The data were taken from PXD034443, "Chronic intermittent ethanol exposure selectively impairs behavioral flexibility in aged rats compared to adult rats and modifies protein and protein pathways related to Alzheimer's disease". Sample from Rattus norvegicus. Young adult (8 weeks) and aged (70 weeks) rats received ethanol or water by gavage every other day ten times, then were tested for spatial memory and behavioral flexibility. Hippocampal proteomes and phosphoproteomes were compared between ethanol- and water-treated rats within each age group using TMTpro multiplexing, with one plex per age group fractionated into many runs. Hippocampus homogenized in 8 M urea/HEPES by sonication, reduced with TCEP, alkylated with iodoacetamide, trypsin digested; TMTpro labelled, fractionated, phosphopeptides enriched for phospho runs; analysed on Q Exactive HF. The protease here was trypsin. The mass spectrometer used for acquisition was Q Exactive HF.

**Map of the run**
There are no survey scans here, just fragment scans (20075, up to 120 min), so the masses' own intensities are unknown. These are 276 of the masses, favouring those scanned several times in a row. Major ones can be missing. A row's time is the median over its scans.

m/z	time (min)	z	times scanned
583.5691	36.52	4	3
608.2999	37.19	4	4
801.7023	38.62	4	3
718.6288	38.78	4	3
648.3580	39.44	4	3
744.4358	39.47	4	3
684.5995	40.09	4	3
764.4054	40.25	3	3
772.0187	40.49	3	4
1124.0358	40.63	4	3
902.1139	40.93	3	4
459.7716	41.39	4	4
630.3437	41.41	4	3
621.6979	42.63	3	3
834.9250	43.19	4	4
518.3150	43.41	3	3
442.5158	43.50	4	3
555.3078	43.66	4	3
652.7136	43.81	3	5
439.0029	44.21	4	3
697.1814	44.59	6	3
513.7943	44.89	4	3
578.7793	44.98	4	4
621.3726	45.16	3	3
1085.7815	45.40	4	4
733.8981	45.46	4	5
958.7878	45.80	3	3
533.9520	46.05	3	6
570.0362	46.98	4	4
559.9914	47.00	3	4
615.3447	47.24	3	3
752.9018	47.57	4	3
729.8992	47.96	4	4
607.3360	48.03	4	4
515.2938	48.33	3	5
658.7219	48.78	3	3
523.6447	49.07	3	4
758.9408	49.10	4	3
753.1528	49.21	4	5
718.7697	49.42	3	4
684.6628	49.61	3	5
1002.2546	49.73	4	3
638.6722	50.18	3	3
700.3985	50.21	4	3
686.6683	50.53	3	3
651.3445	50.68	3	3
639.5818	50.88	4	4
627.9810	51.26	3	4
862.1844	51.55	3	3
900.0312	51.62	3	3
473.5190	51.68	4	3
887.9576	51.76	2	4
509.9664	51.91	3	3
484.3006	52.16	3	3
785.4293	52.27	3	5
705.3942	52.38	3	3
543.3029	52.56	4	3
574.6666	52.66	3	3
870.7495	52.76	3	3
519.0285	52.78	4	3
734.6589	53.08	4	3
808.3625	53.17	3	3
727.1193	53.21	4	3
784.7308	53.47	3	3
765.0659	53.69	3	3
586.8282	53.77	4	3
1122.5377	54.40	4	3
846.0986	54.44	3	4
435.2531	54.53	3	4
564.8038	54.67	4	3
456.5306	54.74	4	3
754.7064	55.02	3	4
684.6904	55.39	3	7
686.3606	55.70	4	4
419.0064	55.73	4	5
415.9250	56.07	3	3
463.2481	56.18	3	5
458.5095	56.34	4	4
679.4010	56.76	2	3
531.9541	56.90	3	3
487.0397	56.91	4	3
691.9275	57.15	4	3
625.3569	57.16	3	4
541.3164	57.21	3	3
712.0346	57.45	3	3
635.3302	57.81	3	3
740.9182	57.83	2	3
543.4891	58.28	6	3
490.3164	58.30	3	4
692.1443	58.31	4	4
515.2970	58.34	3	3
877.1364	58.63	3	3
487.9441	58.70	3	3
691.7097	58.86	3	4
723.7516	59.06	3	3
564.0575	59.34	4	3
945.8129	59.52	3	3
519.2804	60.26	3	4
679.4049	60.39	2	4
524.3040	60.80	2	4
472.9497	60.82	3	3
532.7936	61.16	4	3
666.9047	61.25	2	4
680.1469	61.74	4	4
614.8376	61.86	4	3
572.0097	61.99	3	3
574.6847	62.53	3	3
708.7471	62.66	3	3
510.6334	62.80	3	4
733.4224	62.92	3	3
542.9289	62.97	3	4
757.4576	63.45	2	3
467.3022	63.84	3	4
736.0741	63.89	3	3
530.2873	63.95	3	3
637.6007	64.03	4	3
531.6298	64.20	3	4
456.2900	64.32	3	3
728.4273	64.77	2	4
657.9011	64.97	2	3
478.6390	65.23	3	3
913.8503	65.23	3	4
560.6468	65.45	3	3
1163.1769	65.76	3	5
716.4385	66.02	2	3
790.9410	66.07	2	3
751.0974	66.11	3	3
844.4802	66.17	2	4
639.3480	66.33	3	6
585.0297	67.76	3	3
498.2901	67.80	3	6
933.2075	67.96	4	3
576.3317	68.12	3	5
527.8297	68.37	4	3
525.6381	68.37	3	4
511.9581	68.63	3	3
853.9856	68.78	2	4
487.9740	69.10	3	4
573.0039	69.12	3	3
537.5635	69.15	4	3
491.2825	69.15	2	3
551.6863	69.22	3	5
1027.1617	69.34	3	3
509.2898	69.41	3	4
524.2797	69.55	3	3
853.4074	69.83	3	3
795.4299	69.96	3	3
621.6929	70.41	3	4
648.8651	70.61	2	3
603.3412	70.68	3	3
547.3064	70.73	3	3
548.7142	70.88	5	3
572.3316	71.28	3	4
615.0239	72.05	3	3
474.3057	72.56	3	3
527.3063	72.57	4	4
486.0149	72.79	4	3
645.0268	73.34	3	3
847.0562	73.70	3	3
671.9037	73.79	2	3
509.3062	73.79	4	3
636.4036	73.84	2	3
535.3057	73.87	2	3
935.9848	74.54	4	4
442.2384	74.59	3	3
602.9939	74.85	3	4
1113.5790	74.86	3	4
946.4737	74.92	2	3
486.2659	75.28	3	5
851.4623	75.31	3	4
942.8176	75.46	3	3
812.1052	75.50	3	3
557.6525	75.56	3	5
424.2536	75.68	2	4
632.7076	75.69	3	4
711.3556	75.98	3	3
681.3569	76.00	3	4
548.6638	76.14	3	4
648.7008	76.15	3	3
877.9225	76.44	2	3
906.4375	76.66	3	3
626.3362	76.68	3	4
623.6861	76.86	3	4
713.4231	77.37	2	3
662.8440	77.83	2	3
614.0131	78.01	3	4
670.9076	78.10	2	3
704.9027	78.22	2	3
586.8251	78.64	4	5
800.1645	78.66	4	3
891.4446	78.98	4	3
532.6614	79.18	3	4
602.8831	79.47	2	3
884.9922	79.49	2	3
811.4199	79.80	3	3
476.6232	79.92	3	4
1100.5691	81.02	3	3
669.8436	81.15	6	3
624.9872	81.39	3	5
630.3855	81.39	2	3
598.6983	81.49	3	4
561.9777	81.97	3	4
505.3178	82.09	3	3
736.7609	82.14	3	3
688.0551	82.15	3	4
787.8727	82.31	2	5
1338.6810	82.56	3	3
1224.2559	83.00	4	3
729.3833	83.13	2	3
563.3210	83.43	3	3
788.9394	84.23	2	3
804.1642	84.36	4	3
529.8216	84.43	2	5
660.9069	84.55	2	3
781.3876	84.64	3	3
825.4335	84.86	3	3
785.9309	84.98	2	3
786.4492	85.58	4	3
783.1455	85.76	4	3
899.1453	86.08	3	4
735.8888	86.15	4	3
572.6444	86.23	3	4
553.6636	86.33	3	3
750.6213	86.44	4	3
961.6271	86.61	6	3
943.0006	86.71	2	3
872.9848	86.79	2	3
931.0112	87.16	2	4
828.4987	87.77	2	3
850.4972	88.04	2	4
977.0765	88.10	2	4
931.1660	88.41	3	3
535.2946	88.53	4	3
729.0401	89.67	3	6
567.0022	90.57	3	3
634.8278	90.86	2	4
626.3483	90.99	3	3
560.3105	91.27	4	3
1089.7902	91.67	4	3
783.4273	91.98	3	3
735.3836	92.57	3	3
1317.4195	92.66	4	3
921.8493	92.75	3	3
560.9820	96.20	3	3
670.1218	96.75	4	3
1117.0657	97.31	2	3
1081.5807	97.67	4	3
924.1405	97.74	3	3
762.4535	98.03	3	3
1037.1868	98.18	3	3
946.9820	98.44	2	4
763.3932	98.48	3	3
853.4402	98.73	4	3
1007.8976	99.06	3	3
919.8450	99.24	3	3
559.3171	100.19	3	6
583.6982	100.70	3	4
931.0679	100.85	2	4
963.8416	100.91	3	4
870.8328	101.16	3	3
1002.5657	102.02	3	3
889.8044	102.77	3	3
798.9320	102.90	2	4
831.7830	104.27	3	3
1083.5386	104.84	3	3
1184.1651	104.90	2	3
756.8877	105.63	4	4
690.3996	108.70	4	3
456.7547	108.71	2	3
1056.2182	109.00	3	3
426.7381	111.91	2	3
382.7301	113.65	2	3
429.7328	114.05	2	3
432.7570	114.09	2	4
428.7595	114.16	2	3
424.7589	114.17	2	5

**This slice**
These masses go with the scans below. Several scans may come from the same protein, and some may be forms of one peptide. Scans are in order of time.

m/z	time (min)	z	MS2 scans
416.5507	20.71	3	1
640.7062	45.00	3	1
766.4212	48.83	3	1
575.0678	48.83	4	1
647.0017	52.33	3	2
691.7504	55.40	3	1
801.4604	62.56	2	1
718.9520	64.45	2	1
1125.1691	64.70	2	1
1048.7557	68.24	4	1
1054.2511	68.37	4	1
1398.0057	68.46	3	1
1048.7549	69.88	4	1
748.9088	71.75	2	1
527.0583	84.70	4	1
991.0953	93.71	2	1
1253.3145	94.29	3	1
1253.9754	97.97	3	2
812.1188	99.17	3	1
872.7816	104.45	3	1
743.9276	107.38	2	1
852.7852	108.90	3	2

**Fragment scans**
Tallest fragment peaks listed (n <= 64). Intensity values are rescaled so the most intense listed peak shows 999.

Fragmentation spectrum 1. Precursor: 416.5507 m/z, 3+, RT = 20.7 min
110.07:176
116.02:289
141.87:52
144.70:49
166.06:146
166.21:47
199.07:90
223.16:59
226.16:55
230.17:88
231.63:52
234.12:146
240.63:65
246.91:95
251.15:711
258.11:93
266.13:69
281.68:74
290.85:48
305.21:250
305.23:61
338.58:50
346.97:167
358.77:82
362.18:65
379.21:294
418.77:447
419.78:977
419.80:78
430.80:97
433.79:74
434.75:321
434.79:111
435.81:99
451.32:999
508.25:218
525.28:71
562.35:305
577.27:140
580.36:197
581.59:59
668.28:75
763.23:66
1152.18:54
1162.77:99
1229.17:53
Leading candidate: LHQEC[+57.0215]EK[+304.2071] (0.98)
Protein: Heat shock protein 105 kDa (Hsph1, Q66HA8)
Peaks accounted for: y1 (451.32), y1++ (226.16), y2 (580.36), b2 (251.15), b3 (379.21), b4 (508.25), b5 (668.28), y2-H2O (562.35), y2-H2O++ (281.68), b3-NH3 (362.18), a2 (223.16), internal QE (258.11), internal HQ (266.13), imm. H (110.07), tag ion (305.21)

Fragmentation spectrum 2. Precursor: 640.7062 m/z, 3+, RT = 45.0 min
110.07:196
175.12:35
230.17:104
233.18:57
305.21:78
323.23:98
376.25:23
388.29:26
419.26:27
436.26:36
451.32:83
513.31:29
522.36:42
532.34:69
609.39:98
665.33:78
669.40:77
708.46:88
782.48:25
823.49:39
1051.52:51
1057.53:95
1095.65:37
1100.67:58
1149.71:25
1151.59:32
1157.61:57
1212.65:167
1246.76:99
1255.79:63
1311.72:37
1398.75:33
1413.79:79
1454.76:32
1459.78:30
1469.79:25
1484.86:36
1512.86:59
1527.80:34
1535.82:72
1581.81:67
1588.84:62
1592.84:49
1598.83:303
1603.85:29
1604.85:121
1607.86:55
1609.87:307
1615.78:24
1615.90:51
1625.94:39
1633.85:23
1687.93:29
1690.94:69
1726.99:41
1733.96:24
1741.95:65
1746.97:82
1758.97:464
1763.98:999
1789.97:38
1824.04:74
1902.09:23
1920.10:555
Leading candidate: [+304.2071]-MNDK[+304.2071]DVSAK[+304.2071] (0.90)
Protein: Heat shock protein 105 kDa (Hsph1, Q66HA8)
Peaks accounted for: y1 (451.32), y2 (522.36), y3 (609.39), y4 (708.46), y5 (823.49), y6 (1255.79), y8 (1484.86), b1 (436.26), b3 (665.33), b5 (1212.65), b6 (1311.72), b7 (1398.75), b8 (1469.79), precursor (1920.10), tag ion (305.21)

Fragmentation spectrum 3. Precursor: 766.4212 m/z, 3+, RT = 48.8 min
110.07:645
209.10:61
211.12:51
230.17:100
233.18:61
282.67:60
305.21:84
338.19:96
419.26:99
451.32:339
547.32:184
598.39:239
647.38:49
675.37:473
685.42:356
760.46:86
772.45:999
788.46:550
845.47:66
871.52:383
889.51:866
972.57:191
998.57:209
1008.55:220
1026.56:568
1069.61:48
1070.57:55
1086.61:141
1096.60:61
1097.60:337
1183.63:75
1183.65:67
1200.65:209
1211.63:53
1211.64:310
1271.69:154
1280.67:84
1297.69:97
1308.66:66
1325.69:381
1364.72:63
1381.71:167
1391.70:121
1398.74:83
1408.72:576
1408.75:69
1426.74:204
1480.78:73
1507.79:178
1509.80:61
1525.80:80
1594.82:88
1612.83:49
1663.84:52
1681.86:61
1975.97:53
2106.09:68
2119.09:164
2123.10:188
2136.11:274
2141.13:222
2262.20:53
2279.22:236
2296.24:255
Leading candidate: [+304.2071]-NQQITHANNTVSSFK[+304.2071] (0.99)
Protein: Heat shock protein 105 kDa (Hsph1, Q66HA8)
Peaks accounted for: y1 (451.32), y2 (598.39), y3 (685.42), y4 (772.45), y5 (871.52), y6 (972.57), y7 (1086.61), y8 (1200.65), y9 (1271.69), y10 (1408.75), y11 (1509.80), b1 (419.26), b2 (547.32), b3 (675.37), b4 (788.46), b5 (889.51), b6 (1026.56), b7 (1097.60), b8 (1211.64), b9 (1325.69), b10 (1426.74), b11 (1525.80), b12 (1612.83), y8-NH3 (1183.63), b6-H2O (1008.55), b9-NH3 (1308.66), b10-H2O (1408.72), b11-H2O (1507.79), b12-H2O (1594.82), b13-H2O (1681.86), a3 (647.38), a4 (760.46), a6 (998.57), a7 (1069.61), a8 (1183.65), a9 (1297.69), a10 (1398.74), internal HA (209.10), imm. H (110.07), tag ion (305.21)

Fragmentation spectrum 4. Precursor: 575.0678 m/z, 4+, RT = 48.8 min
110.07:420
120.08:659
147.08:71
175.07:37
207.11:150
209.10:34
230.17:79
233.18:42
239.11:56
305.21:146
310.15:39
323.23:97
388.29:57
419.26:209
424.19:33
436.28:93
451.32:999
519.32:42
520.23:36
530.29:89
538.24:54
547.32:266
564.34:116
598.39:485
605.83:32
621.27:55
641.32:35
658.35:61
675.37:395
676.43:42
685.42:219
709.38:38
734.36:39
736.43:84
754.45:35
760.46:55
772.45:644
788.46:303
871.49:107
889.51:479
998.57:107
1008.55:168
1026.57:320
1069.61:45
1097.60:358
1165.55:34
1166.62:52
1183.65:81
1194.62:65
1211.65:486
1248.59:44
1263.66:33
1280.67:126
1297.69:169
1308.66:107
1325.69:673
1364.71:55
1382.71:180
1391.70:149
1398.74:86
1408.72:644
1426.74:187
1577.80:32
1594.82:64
Same neutral mass as scan 3, in a different charge state and at about the same time. Recurring here: scan 3's b7, b8, b9, b10, y1, y2, y3 and y4.
Leading candidate: [+304.2071]-NQQITHANNTVSSFK[+304.2071] (0.99)
Protein: Heat shock protein 105 kDa (Hsph1, Q66HA8)
Peaks accounted for: y1 (451.32), y2 (598.39), y3 (685.42), y4 (772.45), b1 (419.26), b2 (547.32), b3 (675.37), b4 (788.46), b5 (889.51), b6 (1026.57), b7 (1097.60), b8 (1211.65), b9 (1325.69), b10 (1426.74), y4-H2O (754.45), b2-NH3 (530.29), b3-NH3 (658.35), b5-H2O (871.49), b6-H2O (1008.55), b8-NH3 (1194.62), b9-NH3 (1308.66), b12-H2O (1594.82), a2 (519.32), a4 (760.46), a6 (998.57), a7 (1069.61), a8 (1183.65), a9 (1297.69), a10 (1398.74), internal SS-CO (147.08), internal SS (175.07), internal HA (209.10), internal TH (239.11), internal THA (310.15), internal THAN (424.19), imm. H (110.07), imm. F (120.08), tag ion (305.21)

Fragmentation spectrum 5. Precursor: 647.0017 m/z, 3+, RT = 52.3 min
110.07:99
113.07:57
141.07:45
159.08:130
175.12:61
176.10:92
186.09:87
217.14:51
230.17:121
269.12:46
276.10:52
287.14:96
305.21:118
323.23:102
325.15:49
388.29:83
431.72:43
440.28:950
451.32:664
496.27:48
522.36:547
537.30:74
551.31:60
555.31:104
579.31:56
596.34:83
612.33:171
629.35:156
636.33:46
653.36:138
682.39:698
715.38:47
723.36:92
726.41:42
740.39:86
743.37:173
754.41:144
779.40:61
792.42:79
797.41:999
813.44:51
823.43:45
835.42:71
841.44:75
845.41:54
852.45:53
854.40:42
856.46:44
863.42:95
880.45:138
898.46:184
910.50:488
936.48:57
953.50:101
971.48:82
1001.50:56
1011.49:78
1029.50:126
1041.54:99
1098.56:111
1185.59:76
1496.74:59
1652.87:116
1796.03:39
Leading candidate: [+304.2071]-TGQYSGMLDC[+57.0215]AK[+304.2071] (0.99)
Protein: Mitochondrial adenyl nucleotide antiporter SLC25A25 (Slc25a25, Q8K3P6)
Peaks accounted for: y1 (451.32), y2 (522.36), y3 (682.39), y4 (797.41), y5 (910.50), y6 (1041.54), y7 (1098.56), y8 (1185.59), b4 (754.41), b5 (841.44), b6 (898.46), b7 (1029.50), y4-H2O (779.40), b5-H2O (823.43), b6-H2O (880.45), b7-H2O (1011.49), a4 (726.41), a5 (813.44), a7 (1001.50), internal GQ (186.09), internal SGM (276.10), tag ion (305.21)

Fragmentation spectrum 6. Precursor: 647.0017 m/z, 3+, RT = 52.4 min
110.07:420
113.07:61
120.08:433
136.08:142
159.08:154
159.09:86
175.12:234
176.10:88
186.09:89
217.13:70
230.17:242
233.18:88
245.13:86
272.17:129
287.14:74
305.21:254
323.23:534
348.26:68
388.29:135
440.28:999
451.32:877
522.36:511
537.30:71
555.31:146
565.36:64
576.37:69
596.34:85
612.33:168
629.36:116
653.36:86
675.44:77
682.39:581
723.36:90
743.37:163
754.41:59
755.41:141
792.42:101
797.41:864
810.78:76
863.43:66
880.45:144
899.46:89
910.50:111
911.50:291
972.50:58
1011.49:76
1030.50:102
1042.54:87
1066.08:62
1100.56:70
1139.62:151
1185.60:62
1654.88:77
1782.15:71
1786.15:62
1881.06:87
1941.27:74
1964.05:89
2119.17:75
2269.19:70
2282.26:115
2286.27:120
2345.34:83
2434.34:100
Same precursor as scan 5 and at about the same time. Shared peaks include that scan's b4, y1, y2, y3, y4, y5 and y8.
Leading candidate: [+304.2071]-TGQYSGMLDC[+57.0215]AK[+304.2071] (0.99)
Protein: Mitochondrial adenyl nucleotide antiporter SLC25A25 (Slc25a25, Q8K3P6)
Peaks accounted for: y1 (451.32), y2 (522.36), y3 (682.39), y4 (797.41), y5 (910.50), y8 (1185.60), b4 (754.41), b6-H2O (880.45), b7-H2O (1011.49), imm. Y (136.08), tag ion (305.21)

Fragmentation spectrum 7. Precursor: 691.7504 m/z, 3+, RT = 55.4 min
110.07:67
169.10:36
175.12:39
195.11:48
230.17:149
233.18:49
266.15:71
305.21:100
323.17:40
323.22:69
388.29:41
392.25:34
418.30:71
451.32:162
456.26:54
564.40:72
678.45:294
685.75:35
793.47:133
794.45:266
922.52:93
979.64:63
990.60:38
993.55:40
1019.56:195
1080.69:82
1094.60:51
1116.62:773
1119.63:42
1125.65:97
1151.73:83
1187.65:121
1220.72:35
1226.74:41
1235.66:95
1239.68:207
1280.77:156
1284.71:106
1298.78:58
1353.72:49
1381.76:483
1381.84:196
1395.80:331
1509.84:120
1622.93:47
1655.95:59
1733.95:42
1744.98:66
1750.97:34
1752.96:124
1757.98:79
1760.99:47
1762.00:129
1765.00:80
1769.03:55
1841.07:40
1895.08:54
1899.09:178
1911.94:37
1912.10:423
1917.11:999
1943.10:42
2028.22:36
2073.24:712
Leading candidate: [+304.2071]-LK[+304.2071]ETAEN[+0.9840]NLK[+304.2071] (0.99)
Protein: Heat shock protein 105 kDa (Hsph1, Q66HA8)
Peaks accounted for: y1 (451.32), y2 (564.40), y3 (678.45), y4 (793.47), y5 (922.52), y6 (993.55), y7 (1094.60), y9 (1655.95), b1 (418.30), b3 (979.64), b4 (1080.69), b5 (1151.73), b6 (1280.77), b7 (1395.80), b8 (1509.84), b9 (1622.93), precursor-H2O+++ (685.75), precursor (2073.24), tag ion (305.21)

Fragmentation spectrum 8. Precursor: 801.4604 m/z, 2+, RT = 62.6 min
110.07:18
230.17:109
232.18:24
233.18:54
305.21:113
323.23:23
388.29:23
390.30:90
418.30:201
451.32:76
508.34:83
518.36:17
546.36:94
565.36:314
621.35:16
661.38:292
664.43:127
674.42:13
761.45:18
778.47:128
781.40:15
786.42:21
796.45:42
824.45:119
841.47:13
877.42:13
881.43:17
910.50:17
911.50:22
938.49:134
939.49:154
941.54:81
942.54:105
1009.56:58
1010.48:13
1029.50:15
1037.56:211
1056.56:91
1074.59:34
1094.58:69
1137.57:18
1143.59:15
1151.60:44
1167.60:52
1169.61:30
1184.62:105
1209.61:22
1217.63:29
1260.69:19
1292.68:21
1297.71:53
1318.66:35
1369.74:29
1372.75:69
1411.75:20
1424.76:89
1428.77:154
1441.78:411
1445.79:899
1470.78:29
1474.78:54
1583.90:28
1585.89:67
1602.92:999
Leading candidate: [+304.2071]-LQDYNVGGK[+304.2071] (0.99)
Protein: Large proline-rich protein BAG6 (Bag6, Q6MG49)
Peaks accounted for: y1 (451.32), y2 (508.34), y3 (565.36), y4 (664.43), y5 (778.47), y6 (941.54), y7 (1056.56), y8 (1184.62), b1 (418.30), b2 (546.36), b3 (661.38), b4 (824.45), b5 (938.49), b6 (1037.56), b7 (1094.58), b8 (1151.60), y5-NH3 (761.45), y8-NH3 (1167.60), a1 (390.30), a2 (518.36), a4 (796.45), a5 (910.50), a6 (1009.56), tag ion (305.21), b5 M+1 (939.49)

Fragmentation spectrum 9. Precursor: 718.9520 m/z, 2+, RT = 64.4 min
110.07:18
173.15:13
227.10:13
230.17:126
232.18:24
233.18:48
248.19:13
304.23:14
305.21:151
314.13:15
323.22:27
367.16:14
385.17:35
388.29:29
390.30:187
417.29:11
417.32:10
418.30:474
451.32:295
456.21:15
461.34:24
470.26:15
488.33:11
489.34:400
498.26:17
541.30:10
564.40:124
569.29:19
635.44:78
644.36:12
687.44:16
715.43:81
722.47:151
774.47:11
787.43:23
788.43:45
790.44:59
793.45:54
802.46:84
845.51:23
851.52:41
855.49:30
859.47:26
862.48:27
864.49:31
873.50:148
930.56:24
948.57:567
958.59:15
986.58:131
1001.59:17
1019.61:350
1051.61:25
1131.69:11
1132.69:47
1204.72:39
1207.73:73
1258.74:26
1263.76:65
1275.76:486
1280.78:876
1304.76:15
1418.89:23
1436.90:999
Leading candidate: [+304.2071]-IAPESAIK[+304.2071] (0.99)
Protein: Mitochondrial adenyl nucleotide antiporter SLC25A25 (Slc25a25, Q8K3P6)
Peaks accounted for: y1 (451.32), y2 (564.40), y3 (635.44), y4 (722.47), y5 (851.52), y6 (948.57), y7 (1019.61), b1 (418.30), b2 (489.34), b4 (715.43), b5 (802.46), b6 (873.50), b7 (986.58), y6-H2O (930.56), y7-H2O (1001.59), b6-H2O (855.49), a1 (390.30), a2 (461.34), a4 (687.44), a5 (774.47), a6 (845.51), a7 (958.59), precursor (1436.90), internal PE (227.10), internal PES (314.13), internal APES (385.17), internal PESAI (498.26), tag ion (305.21)

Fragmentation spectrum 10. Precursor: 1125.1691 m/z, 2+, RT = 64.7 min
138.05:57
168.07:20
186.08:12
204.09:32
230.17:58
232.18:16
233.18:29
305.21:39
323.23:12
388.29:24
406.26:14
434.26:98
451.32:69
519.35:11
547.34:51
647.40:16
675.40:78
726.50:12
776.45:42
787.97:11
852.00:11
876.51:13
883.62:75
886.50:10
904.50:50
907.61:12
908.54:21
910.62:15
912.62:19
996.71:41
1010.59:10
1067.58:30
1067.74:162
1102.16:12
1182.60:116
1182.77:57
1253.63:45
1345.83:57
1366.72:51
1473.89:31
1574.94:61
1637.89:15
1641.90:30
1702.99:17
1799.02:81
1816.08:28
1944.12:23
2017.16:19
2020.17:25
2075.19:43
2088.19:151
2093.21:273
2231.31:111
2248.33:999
Leading candidate: [+304.2071]-ELQTQYDALK[+304.2071]K[+304.2071] (0.99)
Protein: Unconventional myosin-XVIIIa (Myo18a, D3ZFD0)
Peaks accounted for: y1 (451.32), y2 (883.62), y3 (996.71), y4 (1067.74), y5 (1182.77), y6 (1345.83), y7 (1473.89), y8 (1574.94), y8++ (787.97), y9 (1702.99), y9++ (852.00), y10 (1816.08), y10++ (908.54), b1 (434.26), b2 (547.34), b3 (675.40), b4 (776.45), b5 (904.50), b6 (1067.58), b7 (1182.60), b8 (1253.63), b9 (1366.72), b10 (1799.02), b5-H2O (886.50), a1 (406.26), a2 (519.35), a3 (647.40), a5 (876.51), tag ion (305.21)

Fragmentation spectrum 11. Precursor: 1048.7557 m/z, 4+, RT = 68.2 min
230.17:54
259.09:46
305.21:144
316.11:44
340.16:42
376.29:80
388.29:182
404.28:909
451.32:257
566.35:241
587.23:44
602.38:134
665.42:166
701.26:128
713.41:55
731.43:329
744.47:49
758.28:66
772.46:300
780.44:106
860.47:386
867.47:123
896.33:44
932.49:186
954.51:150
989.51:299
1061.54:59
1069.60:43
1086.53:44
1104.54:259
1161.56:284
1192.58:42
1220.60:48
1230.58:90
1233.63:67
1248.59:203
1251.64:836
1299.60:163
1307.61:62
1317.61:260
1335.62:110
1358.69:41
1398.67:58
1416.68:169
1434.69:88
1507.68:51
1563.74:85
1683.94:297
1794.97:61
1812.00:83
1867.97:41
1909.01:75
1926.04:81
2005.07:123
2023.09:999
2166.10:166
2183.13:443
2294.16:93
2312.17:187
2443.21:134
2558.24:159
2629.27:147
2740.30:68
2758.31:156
Leading candidate: [+304.2071]-VPTEEEDGSSVEADMEC[+57.0215]PNQK[+304.2071]PAESSDVDK[+304.2071] (0.99)
Protein: Heat shock protein 105 kDa (Hsph1, Q66HA8)
Peaks accounted for: y1 (451.32), y2 (566.35), y3 (665.42), y4 (780.44), y5 (867.47), y6 (954.51), y9 (1251.64), y10 (1683.94), y11 (1812.00), y12 (1926.04), y13 (2023.09), y14 (2183.13), y15 (2312.17), y16 (2443.21), y17 (2558.24), y18 (2629.27), y19 (2758.31), b1 (404.28), b3 (602.38), b4 (731.43), b5 (860.47), b6 (989.51), b7 (1104.54), b8 (1161.56), b9 (1248.59), b10 (1335.62), b11 (1434.69), b12 (1563.74), y9-H2O (1233.63), y11-NH3 (1794.97), y12-NH3 (1909.01), y13-H2O (2005.07), y14-NH3 (2166.10), y15-H2O (2294.16), y19-H2O (2740.30), b4-H2O (713.41), b7-H2O (1086.53), b9-H2O (1230.58), b10-H2O (1317.61), b11-H2O (1416.68), a1 (376.29), a9 (1220.60), internal EE (259.09), internal EAD (316.11), internal PNQ (340.16), internal PAESSD (587.23), internal PTEEED (701.26), internal PNQK[+304.2071] (772.46), tag ion (305.21)

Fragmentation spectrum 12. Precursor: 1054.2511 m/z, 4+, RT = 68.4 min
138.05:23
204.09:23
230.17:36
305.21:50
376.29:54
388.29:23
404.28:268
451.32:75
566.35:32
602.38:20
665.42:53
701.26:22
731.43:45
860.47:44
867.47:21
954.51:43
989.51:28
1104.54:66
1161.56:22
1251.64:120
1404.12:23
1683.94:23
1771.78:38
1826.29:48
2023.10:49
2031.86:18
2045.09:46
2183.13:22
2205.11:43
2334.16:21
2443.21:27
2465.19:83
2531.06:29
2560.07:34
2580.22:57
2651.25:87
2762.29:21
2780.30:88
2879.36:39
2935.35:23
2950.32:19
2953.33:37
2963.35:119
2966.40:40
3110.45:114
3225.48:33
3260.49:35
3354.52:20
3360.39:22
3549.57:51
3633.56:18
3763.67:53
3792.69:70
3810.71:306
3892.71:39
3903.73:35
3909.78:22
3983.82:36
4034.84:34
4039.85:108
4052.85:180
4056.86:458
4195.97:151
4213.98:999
Relative to scan 11, this peptide measures about 21.98 Da heavier. Recurring here: scan 11's y2, y3, y5, y6, y9, y10, y13 and y14. Shifted by that mass: that scan's y15 to 2334.16, y16 to 2465.19, y17 to 2580.22, y18 to 2651.25, y19 to 2780.30.
Leading candidate: [+304.2071]-VPTEEEDGSSVEADMEC[+57.0215]PNQK[+304.2071]PAESSDVDK[+304.2071] and a sodium ion in place of a proton (+21.982 Da), position not fixed by the fragments (0.90)
Protein: Heat shock protein 105 kDa (Hsph1, Q66HA8)
Peaks accounted for: y1 (451.32), y2 (566.35), y3 (665.42), y5 (867.47), y6 (954.51), y9 (1251.64), y10 (1683.94), y13 (2023.10), y14 (2183.13), y15 (2334.16), y16 (2465.19), y17 (2580.22), y18 (2651.25), y19 (2780.30), y20 (2879.36), y21 (2966.40), y23 (3110.45), y24 (3225.48), y25 (3354.52), y29 (3810.71), b1 (404.28), b3 (602.38), b4 (731.43), b5 (860.47), b6 (989.51), b7 (1104.54), b8 (1161.56), b16 (2031.86), b20 (2531.06), b21 (2963.35), b24 (3260.49), b27 (3549.57), b29 (3763.67), y19-H2O (2762.29), y29-H2O (3792.69), a1 (376.29), a21 (2935.35), precursor (4213.98), internal PTEEED (701.26), tag ion (305.21)

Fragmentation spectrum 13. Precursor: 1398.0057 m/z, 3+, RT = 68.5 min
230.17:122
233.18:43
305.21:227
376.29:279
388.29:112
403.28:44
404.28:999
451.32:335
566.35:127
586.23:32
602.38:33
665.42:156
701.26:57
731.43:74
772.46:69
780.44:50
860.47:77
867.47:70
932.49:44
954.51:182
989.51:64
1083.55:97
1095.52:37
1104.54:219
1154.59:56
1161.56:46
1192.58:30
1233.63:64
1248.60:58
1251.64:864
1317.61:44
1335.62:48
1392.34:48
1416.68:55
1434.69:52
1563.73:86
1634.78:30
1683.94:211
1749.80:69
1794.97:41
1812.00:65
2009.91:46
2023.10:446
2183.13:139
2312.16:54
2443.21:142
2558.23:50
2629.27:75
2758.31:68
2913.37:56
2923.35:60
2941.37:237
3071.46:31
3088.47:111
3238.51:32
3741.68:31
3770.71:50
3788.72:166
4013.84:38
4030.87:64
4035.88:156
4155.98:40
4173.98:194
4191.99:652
Same neutral mass as scan 11, at another charge and at about the same time. Shared peaks include that scan's y11, y13, y14, y15, y16, y17, y18 and y19.
Leading candidate: [+304.2071]-VPTEEEDGSSVEADMEC[+57.0215]PNQK[+304.2071]PAESSDVDK[+304.2071] (0.99)
Protein: Heat shock protein 105 kDa (Hsph1, Q66HA8)
Peaks accounted for: y1 (451.32), y2 (566.35), y3 (665.42), y4 (780.44), y5 (867.47), y6 (954.51), y7 (1083.55), y8 (1154.59), y9 (1251.64), y10 (1683.94), y11 (1812.00), y13 (2023.10), y14 (2183.13), y15 (2312.16), y16 (2443.21), y17 (2558.23), y18 (2629.27), y19 (2758.31), y23 (3088.47), y29 (3788.72), b1 (404.28), b3 (602.38), b4 (731.43), b5 (860.47), b6 (989.51), b7 (1104.54), b8 (1161.56), b9 (1248.60), b10 (1335.62), b11 (1434.69), b12 (1563.73), b13 (1634.78), b14 (1749.80), b21 (2941.37), b24 (3238.51), b29 (3741.68), y9-H2O (1233.63), y11-NH3 (1794.97), y23-NH3 (3071.46), y29-H2O (3770.71), b10-H2O (1317.61), b11-H2O (1416.68), b21-H2O (2923.35), a1 (376.29), a21 (2913.37), precursor-NH3+++ (1392.34), precursor (4191.99), internal PTEEE (586.23), internal PTEEED (701.26), internal PNQK[+304.2071] (772.46), tag ion (305.21)

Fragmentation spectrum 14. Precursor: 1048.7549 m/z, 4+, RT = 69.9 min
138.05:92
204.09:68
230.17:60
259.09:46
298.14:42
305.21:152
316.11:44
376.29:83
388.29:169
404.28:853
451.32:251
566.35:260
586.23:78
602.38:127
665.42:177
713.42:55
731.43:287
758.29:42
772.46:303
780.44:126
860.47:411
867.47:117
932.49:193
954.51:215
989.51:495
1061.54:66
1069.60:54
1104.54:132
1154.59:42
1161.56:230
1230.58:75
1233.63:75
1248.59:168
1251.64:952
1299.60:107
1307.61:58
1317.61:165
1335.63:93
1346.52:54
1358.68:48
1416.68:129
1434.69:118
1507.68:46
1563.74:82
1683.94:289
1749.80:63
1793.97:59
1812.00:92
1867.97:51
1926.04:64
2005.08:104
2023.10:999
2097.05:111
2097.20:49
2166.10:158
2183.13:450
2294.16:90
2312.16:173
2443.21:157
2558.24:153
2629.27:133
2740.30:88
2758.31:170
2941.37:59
The same precursor as scan 11, but 2 min later. Shared peaks include that scan's y12, y13, y14, y15, y16, y17, y18 and y19.
Leading candidate: [+304.2071]-VPTEEEDGSSVEADMEC[+57.0215]PNQK[+304.2071]PAESSDVDK[+304.2071] (0.99)
Protein: Heat shock protein 105 kDa (Hsph1, Q66HA8)
Peaks accounted for: y1 (451.32), y2 (566.35), y3 (665.42), y4 (780.44), y5 (867.47), y6 (954.51), y8 (1154.59), y9 (1251.64), y10 (1683.94), y11 (1812.00), y12 (1926.04), y13 (2023.10), y14 (2183.13), y15 (2312.16), y16 (2443.21), y17 (2558.24), y18 (2629.27), y19 (2758.31), b1 (404.28), b3 (602.38), b4 (731.43), b5 (860.47), b6 (989.51), b7 (1104.54), b8 (1161.56), b9 (1248.59), b10 (1335.63), b11 (1434.69), b12 (1563.74), b14 (1749.80), b21 (2941.37), y9-H2O (1233.63), y13-H2O (2005.08), y14-NH3 (2166.10), y15-H2O (2294.16), y19-H2O (2740.30), b4-H2O (713.42), b9-H2O (1230.58), b10-H2O (1317.61), b11-H2O (1416.68), a1 (376.29), internal EE (259.09), internal PAE (298.14), internal EAD (316.11), internal PTEEE (586.23), internal PNQK[+304.2071] (772.46), tag ion (305.21)

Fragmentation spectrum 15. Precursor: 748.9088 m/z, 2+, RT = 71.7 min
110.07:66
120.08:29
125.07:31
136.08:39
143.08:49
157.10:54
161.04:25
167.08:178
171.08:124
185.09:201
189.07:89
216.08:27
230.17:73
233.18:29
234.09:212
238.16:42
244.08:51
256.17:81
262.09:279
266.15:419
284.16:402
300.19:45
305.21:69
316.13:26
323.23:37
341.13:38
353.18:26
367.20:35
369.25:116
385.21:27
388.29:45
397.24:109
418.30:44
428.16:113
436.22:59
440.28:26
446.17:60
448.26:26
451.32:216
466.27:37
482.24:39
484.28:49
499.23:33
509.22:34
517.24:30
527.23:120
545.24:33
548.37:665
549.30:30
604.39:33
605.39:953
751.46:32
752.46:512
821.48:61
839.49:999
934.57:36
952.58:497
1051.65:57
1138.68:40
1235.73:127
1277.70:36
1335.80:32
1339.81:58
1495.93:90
Leading candidate: C[+57.0215]TPSVISFGPK[+304.2071] (0.99)
Protein: Heat shock protein 105 kDa (Hsph1, Q66HA8)
Peaks accounted for: y1 (451.32), y2 (548.37), y3 (605.39), y4 (752.46), y5 (839.49), y6 (952.58), y7 (1051.65), y8 (1138.68), y9 (1235.73), b2 (262.09), b4 (446.17), b5 (545.24), y5-H2O (821.48), y6-H2O (934.57), b2-H2O (244.08), b3-H2O (341.13), b4-H2O (428.16), b5-H2O (527.23), a2 (234.09), a5 (517.24), internal PS-CO (157.10), internal PS-H2O (167.08), internal PS (185.09), internal PSV-H2O (266.15), internal PSV (284.16), internal TPSV (385.21), internal PSVI (397.24), internal PSVIS (484.28), imm. F (120.08), tag ion (305.21)

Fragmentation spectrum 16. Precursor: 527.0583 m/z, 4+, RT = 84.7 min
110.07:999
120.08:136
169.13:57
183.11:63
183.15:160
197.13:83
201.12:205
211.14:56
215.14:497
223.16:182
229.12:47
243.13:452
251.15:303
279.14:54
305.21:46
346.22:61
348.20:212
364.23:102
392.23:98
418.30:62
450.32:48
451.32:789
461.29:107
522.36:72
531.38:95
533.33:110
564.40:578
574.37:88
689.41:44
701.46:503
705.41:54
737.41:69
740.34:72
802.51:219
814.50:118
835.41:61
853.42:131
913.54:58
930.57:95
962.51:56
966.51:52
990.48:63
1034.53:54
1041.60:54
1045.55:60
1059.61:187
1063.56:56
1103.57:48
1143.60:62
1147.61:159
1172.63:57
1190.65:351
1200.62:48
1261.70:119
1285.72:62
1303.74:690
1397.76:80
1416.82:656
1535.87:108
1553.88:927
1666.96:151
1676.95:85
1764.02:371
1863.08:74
Leading candidate: IEVPLHLLMEQTHLK[+304.2071] (0.99)
Protein: Heat shock protein 105 kDa (Hsph1, Q66HA8)
Peaks accounted for: y1 (451.32), y2 (564.40), y3 (701.46), y4 (802.51), y5 (930.57), y6 (1059.61), y7 (1190.65), y8 (1303.74), y9 (1416.82), y10 (1553.88), y11 (1666.96), y12 (1764.02), y13 (1863.08), b2 (243.13), y5-NH3 (913.54), y6-H2O (1041.60), y10-H2O (1535.87), a2 (215.14), internal VP-CO (169.13), internal PL-CO (183.15), internal VP (197.13), internal EV-CO (201.12), internal PL (211.14), internal LH-CO (223.16), internal EV (229.12), internal LH (251.15), internal PLH (348.20), internal LHL (364.23), internal PLHL (461.29), internal PLHLL (574.37), internal PLHLLM (705.41), imm. H (110.07), tag ion (305.21)

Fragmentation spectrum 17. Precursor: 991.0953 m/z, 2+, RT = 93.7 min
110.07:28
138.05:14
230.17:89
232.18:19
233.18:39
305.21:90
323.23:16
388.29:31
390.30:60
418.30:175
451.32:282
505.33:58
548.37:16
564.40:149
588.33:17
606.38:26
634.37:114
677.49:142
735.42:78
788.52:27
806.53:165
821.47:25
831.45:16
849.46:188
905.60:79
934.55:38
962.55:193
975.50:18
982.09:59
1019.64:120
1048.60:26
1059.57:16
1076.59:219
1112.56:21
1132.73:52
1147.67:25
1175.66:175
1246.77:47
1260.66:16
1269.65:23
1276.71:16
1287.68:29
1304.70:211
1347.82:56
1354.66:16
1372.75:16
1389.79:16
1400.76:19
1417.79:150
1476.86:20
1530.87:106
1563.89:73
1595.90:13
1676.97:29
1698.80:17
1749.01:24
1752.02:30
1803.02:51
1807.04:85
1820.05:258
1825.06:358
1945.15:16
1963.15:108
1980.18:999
Leading candidate: [+304.2071]-LSETNLNVELLK[+304.2071] (0.99)
Protein: N-terminal kinase-like protein (Scyl1, Q5M9F8)
Peaks accounted for: y1 (451.32), y2 (564.40), y3 (677.49), y4 (806.53), y5 (905.60), y6 (1019.64), y7 (1132.73), y8 (1246.77), y9 (1347.82), y10 (1476.86), y11 (1563.89), b1 (418.30), b2 (505.33), b3 (634.37), b4 (735.42), b5 (849.46), b6 (962.55), b7 (1076.59), b8 (1175.66), b9 (1304.70), b10 (1417.79), b11 (1530.87), y4-H2O (788.52), b5-H2O (831.45), b7-NH3 (1059.57), b9-NH3 (1287.68), b10-NH3 (1400.76), a1 (390.30), a3 (606.38), a5 (821.47), a6 (934.55), a7 (1048.60), a8 (1147.67), a9 (1276.71), a10 (1389.79), precursor-H2O++ (982.09), tag ion (305.21)

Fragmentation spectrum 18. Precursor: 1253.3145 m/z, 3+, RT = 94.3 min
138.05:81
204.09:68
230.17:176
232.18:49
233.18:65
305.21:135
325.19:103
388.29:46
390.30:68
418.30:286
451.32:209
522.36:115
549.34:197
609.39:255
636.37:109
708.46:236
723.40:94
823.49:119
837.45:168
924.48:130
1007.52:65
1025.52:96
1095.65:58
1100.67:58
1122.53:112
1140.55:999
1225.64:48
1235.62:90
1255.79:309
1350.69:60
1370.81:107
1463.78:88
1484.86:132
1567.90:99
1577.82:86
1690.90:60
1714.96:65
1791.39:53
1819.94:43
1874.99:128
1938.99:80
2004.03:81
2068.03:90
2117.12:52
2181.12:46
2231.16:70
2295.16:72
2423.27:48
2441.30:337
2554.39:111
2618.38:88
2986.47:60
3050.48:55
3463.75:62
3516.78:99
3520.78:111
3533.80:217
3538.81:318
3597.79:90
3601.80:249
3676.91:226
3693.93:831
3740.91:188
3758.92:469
Against scan 2, this peptide measures about 1837.82 Da heavier. Recurring here: that scan's y1, y2, y3, y4, y5, y6 and y8. Shifted by that mass: scan 2's b5 to 3050.48 (b21 here).
Leading candidate: [+304.2071]-LMSSNSTDLPLNIEC[+57.0215]FM[+15.9949]NDK[+304.2071]DVSAK[+304.2071] (0.99)
Protein: Heat shock protein 105 kDa (Hsph1, Q66HA8)
Peaks accounted for: y1 (451.32), y2 (522.36), y3 (609.39), y4 (708.46), y5 (823.49), y6 (1255.79), y7 (1370.81), y8 (1484.86), y11 (1938.99), y12 (2068.03), y13 (2181.12), y14 (2295.16), y17 (2618.38), b1 (418.30), b2 (549.34), b3 (636.37), b4 (723.40), b5 (837.45), b6 (924.48), b7 (1025.52), b8 (1140.55), b10 (1350.69), b11 (1463.78), b12 (1577.82), b13 (1690.90), b14 (1819.94), b21 (3050.48), y9-CH4SO (1567.90), y10-CH4SO (1714.96), y11-CH4SO (1874.99), y12-CH4SO (2004.03), y13-CH4SO (2117.12), y14-CH4SO (2231.16), y16-CH4SO (2441.30), y17-CH4SO (2554.39), b7-H2O (1007.52), b8-H2O (1122.53), b9-H2O (1235.62), b21-CH4SO (2986.47), a1 (390.30), internal PLN (325.19), tag ion (305.21)

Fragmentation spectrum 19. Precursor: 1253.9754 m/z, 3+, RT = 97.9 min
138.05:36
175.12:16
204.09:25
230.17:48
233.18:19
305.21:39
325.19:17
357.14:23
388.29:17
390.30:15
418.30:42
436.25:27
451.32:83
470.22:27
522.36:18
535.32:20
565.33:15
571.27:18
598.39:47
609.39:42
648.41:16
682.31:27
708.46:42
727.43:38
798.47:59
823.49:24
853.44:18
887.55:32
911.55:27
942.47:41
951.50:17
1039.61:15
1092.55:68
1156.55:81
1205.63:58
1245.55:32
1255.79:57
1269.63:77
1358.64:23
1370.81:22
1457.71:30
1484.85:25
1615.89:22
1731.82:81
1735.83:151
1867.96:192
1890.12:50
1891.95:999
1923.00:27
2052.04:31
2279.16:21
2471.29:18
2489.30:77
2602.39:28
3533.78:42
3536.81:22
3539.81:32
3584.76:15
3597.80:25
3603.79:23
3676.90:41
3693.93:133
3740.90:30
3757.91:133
Leading candidate: [+304.2071]-LM[+15.9949]SSNSTDLPLNIEC[+57.0215]FMNDK[+304.2071]DVSAK[+304.2071] at M+2 (0.85)
Protein: Heat shock protein 105 kDa (Hsph1, Q66HA8)
Peaks accounted for: y1 (451.32), y2 (522.36), y3 (609.39), y4 (708.46), y5 (823.49), y6 (1255.79), y7 (1370.81), y8 (1484.85), y9 (1615.89), y11 (1923.00), y12 (2052.04), y14 (2279.16), y16 (2489.30), y17 (2602.39), b1 (418.30), b2 (565.33), b5 (853.44), b8 (1156.55), b9 (1269.63), y16-H2O (2471.29), b8-CH4SO (1092.55), b9-CH4SO (1205.63), a1 (390.30), precursor (3757.91), internal PLN (325.19), tag ion (305.21)

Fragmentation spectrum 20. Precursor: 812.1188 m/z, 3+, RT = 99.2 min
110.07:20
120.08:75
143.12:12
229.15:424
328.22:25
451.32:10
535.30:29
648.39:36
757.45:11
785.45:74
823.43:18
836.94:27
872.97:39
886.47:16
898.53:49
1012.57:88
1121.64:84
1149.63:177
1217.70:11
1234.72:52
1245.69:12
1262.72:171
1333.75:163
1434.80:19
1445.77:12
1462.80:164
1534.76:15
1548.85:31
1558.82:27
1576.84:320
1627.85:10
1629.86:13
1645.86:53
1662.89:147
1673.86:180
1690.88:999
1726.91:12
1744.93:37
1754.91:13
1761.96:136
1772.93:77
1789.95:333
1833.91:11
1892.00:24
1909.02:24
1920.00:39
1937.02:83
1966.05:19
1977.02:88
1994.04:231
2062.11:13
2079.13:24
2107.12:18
Leading candidate: [+304.2071]-TELHLNHLAENNVFGIVPL (0.99)
Protein: Unconventional myosin-XVIIIa (Myo18a, D3ZFD0)
Peaks accounted for: y2 (229.15), y3 (328.22), b2 (535.30), b3 (648.39), b4 (785.45), b5 (898.53), b6 (1012.57), b7 (1149.63), b8 (1262.72), b9 (1333.75), b10 (1462.80), b11 (1576.84), b12 (1690.88), b13 (1789.95), b14 (1937.02), b15 (1994.04), b16 (2107.12), b8-NH3 (1245.69), b10-NH3 (1445.77), b11-H2O (1558.82), b12-NH3 (1673.86), b12-H2O++ (836.94), b13-NH3 (1772.93), b13-H2O++ (886.47), b14-NH3 (1920.00), b15-NH3 (1977.02), a4 (757.45), a7 (1121.64), a8 (1234.72), a10 (1434.80), a11 (1548.85), a12 (1662.89), a13 (1761.96), a14 (1909.02), a15 (1966.05), a16 (2079.13), imm. H (110.07), imm. F (120.08)

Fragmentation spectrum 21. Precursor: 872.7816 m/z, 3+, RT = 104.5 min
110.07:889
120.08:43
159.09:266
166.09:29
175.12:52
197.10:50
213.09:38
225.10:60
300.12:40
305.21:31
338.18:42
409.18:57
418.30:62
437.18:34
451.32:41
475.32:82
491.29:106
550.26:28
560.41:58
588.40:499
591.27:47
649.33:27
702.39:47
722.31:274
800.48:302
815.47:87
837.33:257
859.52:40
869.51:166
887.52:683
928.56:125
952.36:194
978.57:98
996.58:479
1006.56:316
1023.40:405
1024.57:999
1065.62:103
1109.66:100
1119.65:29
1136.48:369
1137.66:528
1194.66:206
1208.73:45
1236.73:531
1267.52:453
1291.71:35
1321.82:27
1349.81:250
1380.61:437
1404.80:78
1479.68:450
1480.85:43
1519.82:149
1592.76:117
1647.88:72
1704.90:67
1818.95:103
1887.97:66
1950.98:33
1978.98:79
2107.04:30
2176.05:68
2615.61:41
Leading candidate: [+304.2071]-LGIPDSHIVLMLADDMAC[+57.0215]NAR (0.99)
Protein: GPI-anchor transamidase (Pigk, A6HWM4)
Peaks accounted for: y1 (175.12), y5 (591.27), y6 (722.31), y7 (837.33), y8 (952.36), y9 (1023.40), y10 (1136.48), y11 (1267.52), y12 (1380.61), y13 (1479.68), y14 (1592.76), b1 (418.30), b2 (475.32), b3 (588.40), b5 (800.48), b6 (887.52), b7 (1024.57), b8 (1137.66), b9 (1236.73), b10 (1349.81), b11 (1480.85), b6-H2O (869.51), b7-H2O (1006.56), b8-H2O (1119.65), a3 (560.41), a6 (859.52), a7 (996.58), a8 (1109.66), a9 (1208.73), a10 (1321.82), internal SH-CO (197.10), internal PD (213.09), internal SH (225.10), internal PDS (300.12), internal SHI (338.18), internal PDSH (437.18), internal PDSHI (550.26), internal PDSHIV (649.33), imm. H (110.07), tag ion (305.21)

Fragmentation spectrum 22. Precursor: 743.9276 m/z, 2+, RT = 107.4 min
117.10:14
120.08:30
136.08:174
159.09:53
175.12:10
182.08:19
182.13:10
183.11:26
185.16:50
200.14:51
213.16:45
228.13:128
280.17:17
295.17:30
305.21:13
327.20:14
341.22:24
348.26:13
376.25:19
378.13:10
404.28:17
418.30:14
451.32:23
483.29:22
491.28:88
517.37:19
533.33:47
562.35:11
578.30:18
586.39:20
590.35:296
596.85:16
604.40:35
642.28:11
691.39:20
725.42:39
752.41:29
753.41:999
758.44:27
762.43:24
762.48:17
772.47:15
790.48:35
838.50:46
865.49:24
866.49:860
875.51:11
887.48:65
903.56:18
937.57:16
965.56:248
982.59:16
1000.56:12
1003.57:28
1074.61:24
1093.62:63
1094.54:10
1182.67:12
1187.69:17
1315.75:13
Leading candidate: [+304.2071]-ADVYLVQVLY (0.99)
Protein: Glutathione S-transferase alpha-3 (Gsta3, P04904)
Peaks accounted for: y1 (182.08), y2 (295.17), b1 (376.25), b2 (491.28), b3 (590.35), b4 (753.41), b5 (866.49), b6 (965.56), b7 (1093.62), a1 (348.26), a3 (562.35), a4 (725.42), a5 (838.50), a6 (937.57), internal LV-CO (185.16), internal VQ-CO (200.14), internal LV (213.16), internal VQ (228.13), internal VQV (327.20), internal LVQ (341.22), imm. Y (136.08), tag ion (305.21)

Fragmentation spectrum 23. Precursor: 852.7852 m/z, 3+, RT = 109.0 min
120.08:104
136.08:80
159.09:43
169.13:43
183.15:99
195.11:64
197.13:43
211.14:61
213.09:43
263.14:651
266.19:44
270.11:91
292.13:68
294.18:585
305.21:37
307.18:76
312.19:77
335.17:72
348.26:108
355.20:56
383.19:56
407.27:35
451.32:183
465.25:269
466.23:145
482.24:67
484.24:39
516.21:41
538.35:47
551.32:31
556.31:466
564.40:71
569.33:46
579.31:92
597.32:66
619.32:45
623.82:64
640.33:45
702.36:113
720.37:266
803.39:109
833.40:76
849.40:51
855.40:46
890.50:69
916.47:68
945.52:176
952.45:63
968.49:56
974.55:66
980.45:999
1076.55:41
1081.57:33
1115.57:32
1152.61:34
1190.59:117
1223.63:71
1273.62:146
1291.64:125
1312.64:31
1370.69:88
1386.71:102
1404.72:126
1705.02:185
Leading candidate: [+304.2071]-C[+57.0215]PGTMEPITLPDGLTLPPVPF (0.90)
Protein: Trafficking protein particle complex subunit 9 (Trappc9, E9PU02)
Peaks accounted for: y2 (263.14), y5 (556.31), b1 (465.25), b3 (619.32), b4 (720.37), b6 (980.45), b8 (1190.59), b9 (1291.64), b10 (1404.72), b4-H2O (702.36), b5-H2O (833.40), b9-H2O (1273.62), b10-H2O (1386.71), a6 (952.45), internal PV-CO (169.13), internal PI-CO (183.15), internal PP (195.11), internal PV (197.13), internal PI (211.14), internal PD (213.09), internal PDG (270.11), internal PPV (294.18), internal PIT (312.19), internal LPDG (383.19), internal LPPV (407.27), internal PDGLT (484.24), internal PGTME (516.21), internal PDGLTL (597.32), imm. F (120.08), tag ion (305.21)

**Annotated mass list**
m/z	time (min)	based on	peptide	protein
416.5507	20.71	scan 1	LHQEC[+57.0215]EK[+304.2071]	Hsph1
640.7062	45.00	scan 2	[+304.2071]-MNDK[+304.2071]DVSAK[+304.2071]	Hsph1
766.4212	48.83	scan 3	[+304.2071]-NQQITHANNTVSSFK[+304.2071]	Hsph1
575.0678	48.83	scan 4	[+304.2071]-NQQITHANNTVSSFK[+304.2071]	Hsph1
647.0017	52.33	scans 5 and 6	[+304.2071]-TGQYSGMLDC[+57.0215]AK[+304.2071]	Slc25a25
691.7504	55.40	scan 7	[+304.2071]-LK[+304.2071]ETAEN[+0.9840]NLK[+304.2071]	Hsph1
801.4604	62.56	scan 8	[+304.2071]-LQDYNVGGK[+304.2071]	Bag6
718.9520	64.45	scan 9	[+304.2071]-IAPESAIK[+304.2071]	Slc25a25
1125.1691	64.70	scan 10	[+304.2071]-ELQTQYDALK[+304.2071]K[+304.2071]	Myo18a
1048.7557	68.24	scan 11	[+304.2071]-VPTEEEDGSSVEADMEC[+57.0215]PNQK[+304.2071]PAESSDVDK[+304.2071]	Hsph1
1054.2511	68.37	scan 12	[+304.2071]-VPTEEEDGSSVEADMEC[+57.0215]PNQK[+304.2071]PAESSDVDK[+304.2071], carrying a sodium ion in place of a proton (+21.982 Da) at an undetermined site	Hsph1
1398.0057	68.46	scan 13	[+304.2071]-VPTEEEDGSSVEADMEC[+57.0215]PNQK[+304.2071]PAESSDVDK[+304.2071]	Hsph1
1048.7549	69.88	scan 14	[+304.2071]-VPTEEEDGSSVEADMEC[+57.0215]PNQK[+304.2071]PAESSDVDK[+304.2071]	Hsph1
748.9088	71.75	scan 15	C[+57.0215]TPSVISFGPK[+304.2071]	Hsph1
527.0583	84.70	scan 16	IEVPLHLLMEQTHLK[+304.2071]	Hsph1
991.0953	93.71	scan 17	[+304.2071]-LSETNLNVELLK[+304.2071]	Scyl1
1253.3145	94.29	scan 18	[+304.2071]-LMSSNSTDLPLNIEC[+57.0215]FM[+15.9949]NDK[+304.2071]DVSAK[+304.2071]	Hsph1
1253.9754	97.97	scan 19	[+304.2071]-LM[+15.9949]SSNSTDLPLNIEC[+57.0215]FMNDK[+304.2071]DVSAK[+304.2071] at M+2	Hsph1
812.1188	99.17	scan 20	[+304.2071]-TELHLNHLAENNVFGIVPL	Myo18a
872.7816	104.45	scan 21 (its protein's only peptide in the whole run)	[+304.2071]-LGIPDSHIVLMLADDMAC[+57.0215]NAR	Pigk (rests on one peptide)
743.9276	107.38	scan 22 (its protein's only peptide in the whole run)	[+304.2071]-ADVYLVQVLY	Gsta3 (rests on one peptide)
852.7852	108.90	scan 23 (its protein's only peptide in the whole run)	[+304.2071]-C[+57.0215]PGTMEPITLPDGLTLPPVPF	Trappc9 (rests on one peptide)

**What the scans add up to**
- Scans 1, 2, 3, 4, 7, 11, 12, 13, 14, 15, 16, 18 and 19: 8 peptides of Heat shock protein 105 kDa (Hsph1, Q66HA8). These scans cover residues 34-44, 54-68, 125-134, 266-272, 276-300, 317-331 and 501-530 of its 858 residues.
- Scans 5, 6 and 9: 2 peptides of Mitochondrial adenyl nucleotide antiporter SLC25A25 (Slc25a25, Q8K3P6). These scans cover residues 253-260 and 313-324 of its 469 residues.
- Scans 10 and 20: 2 peptides of Unconventional myosin-XVIIIa (Myo18a, D3ZFD0). These scans cover residues 611-629 and 1318-1328 of its 2044 residues.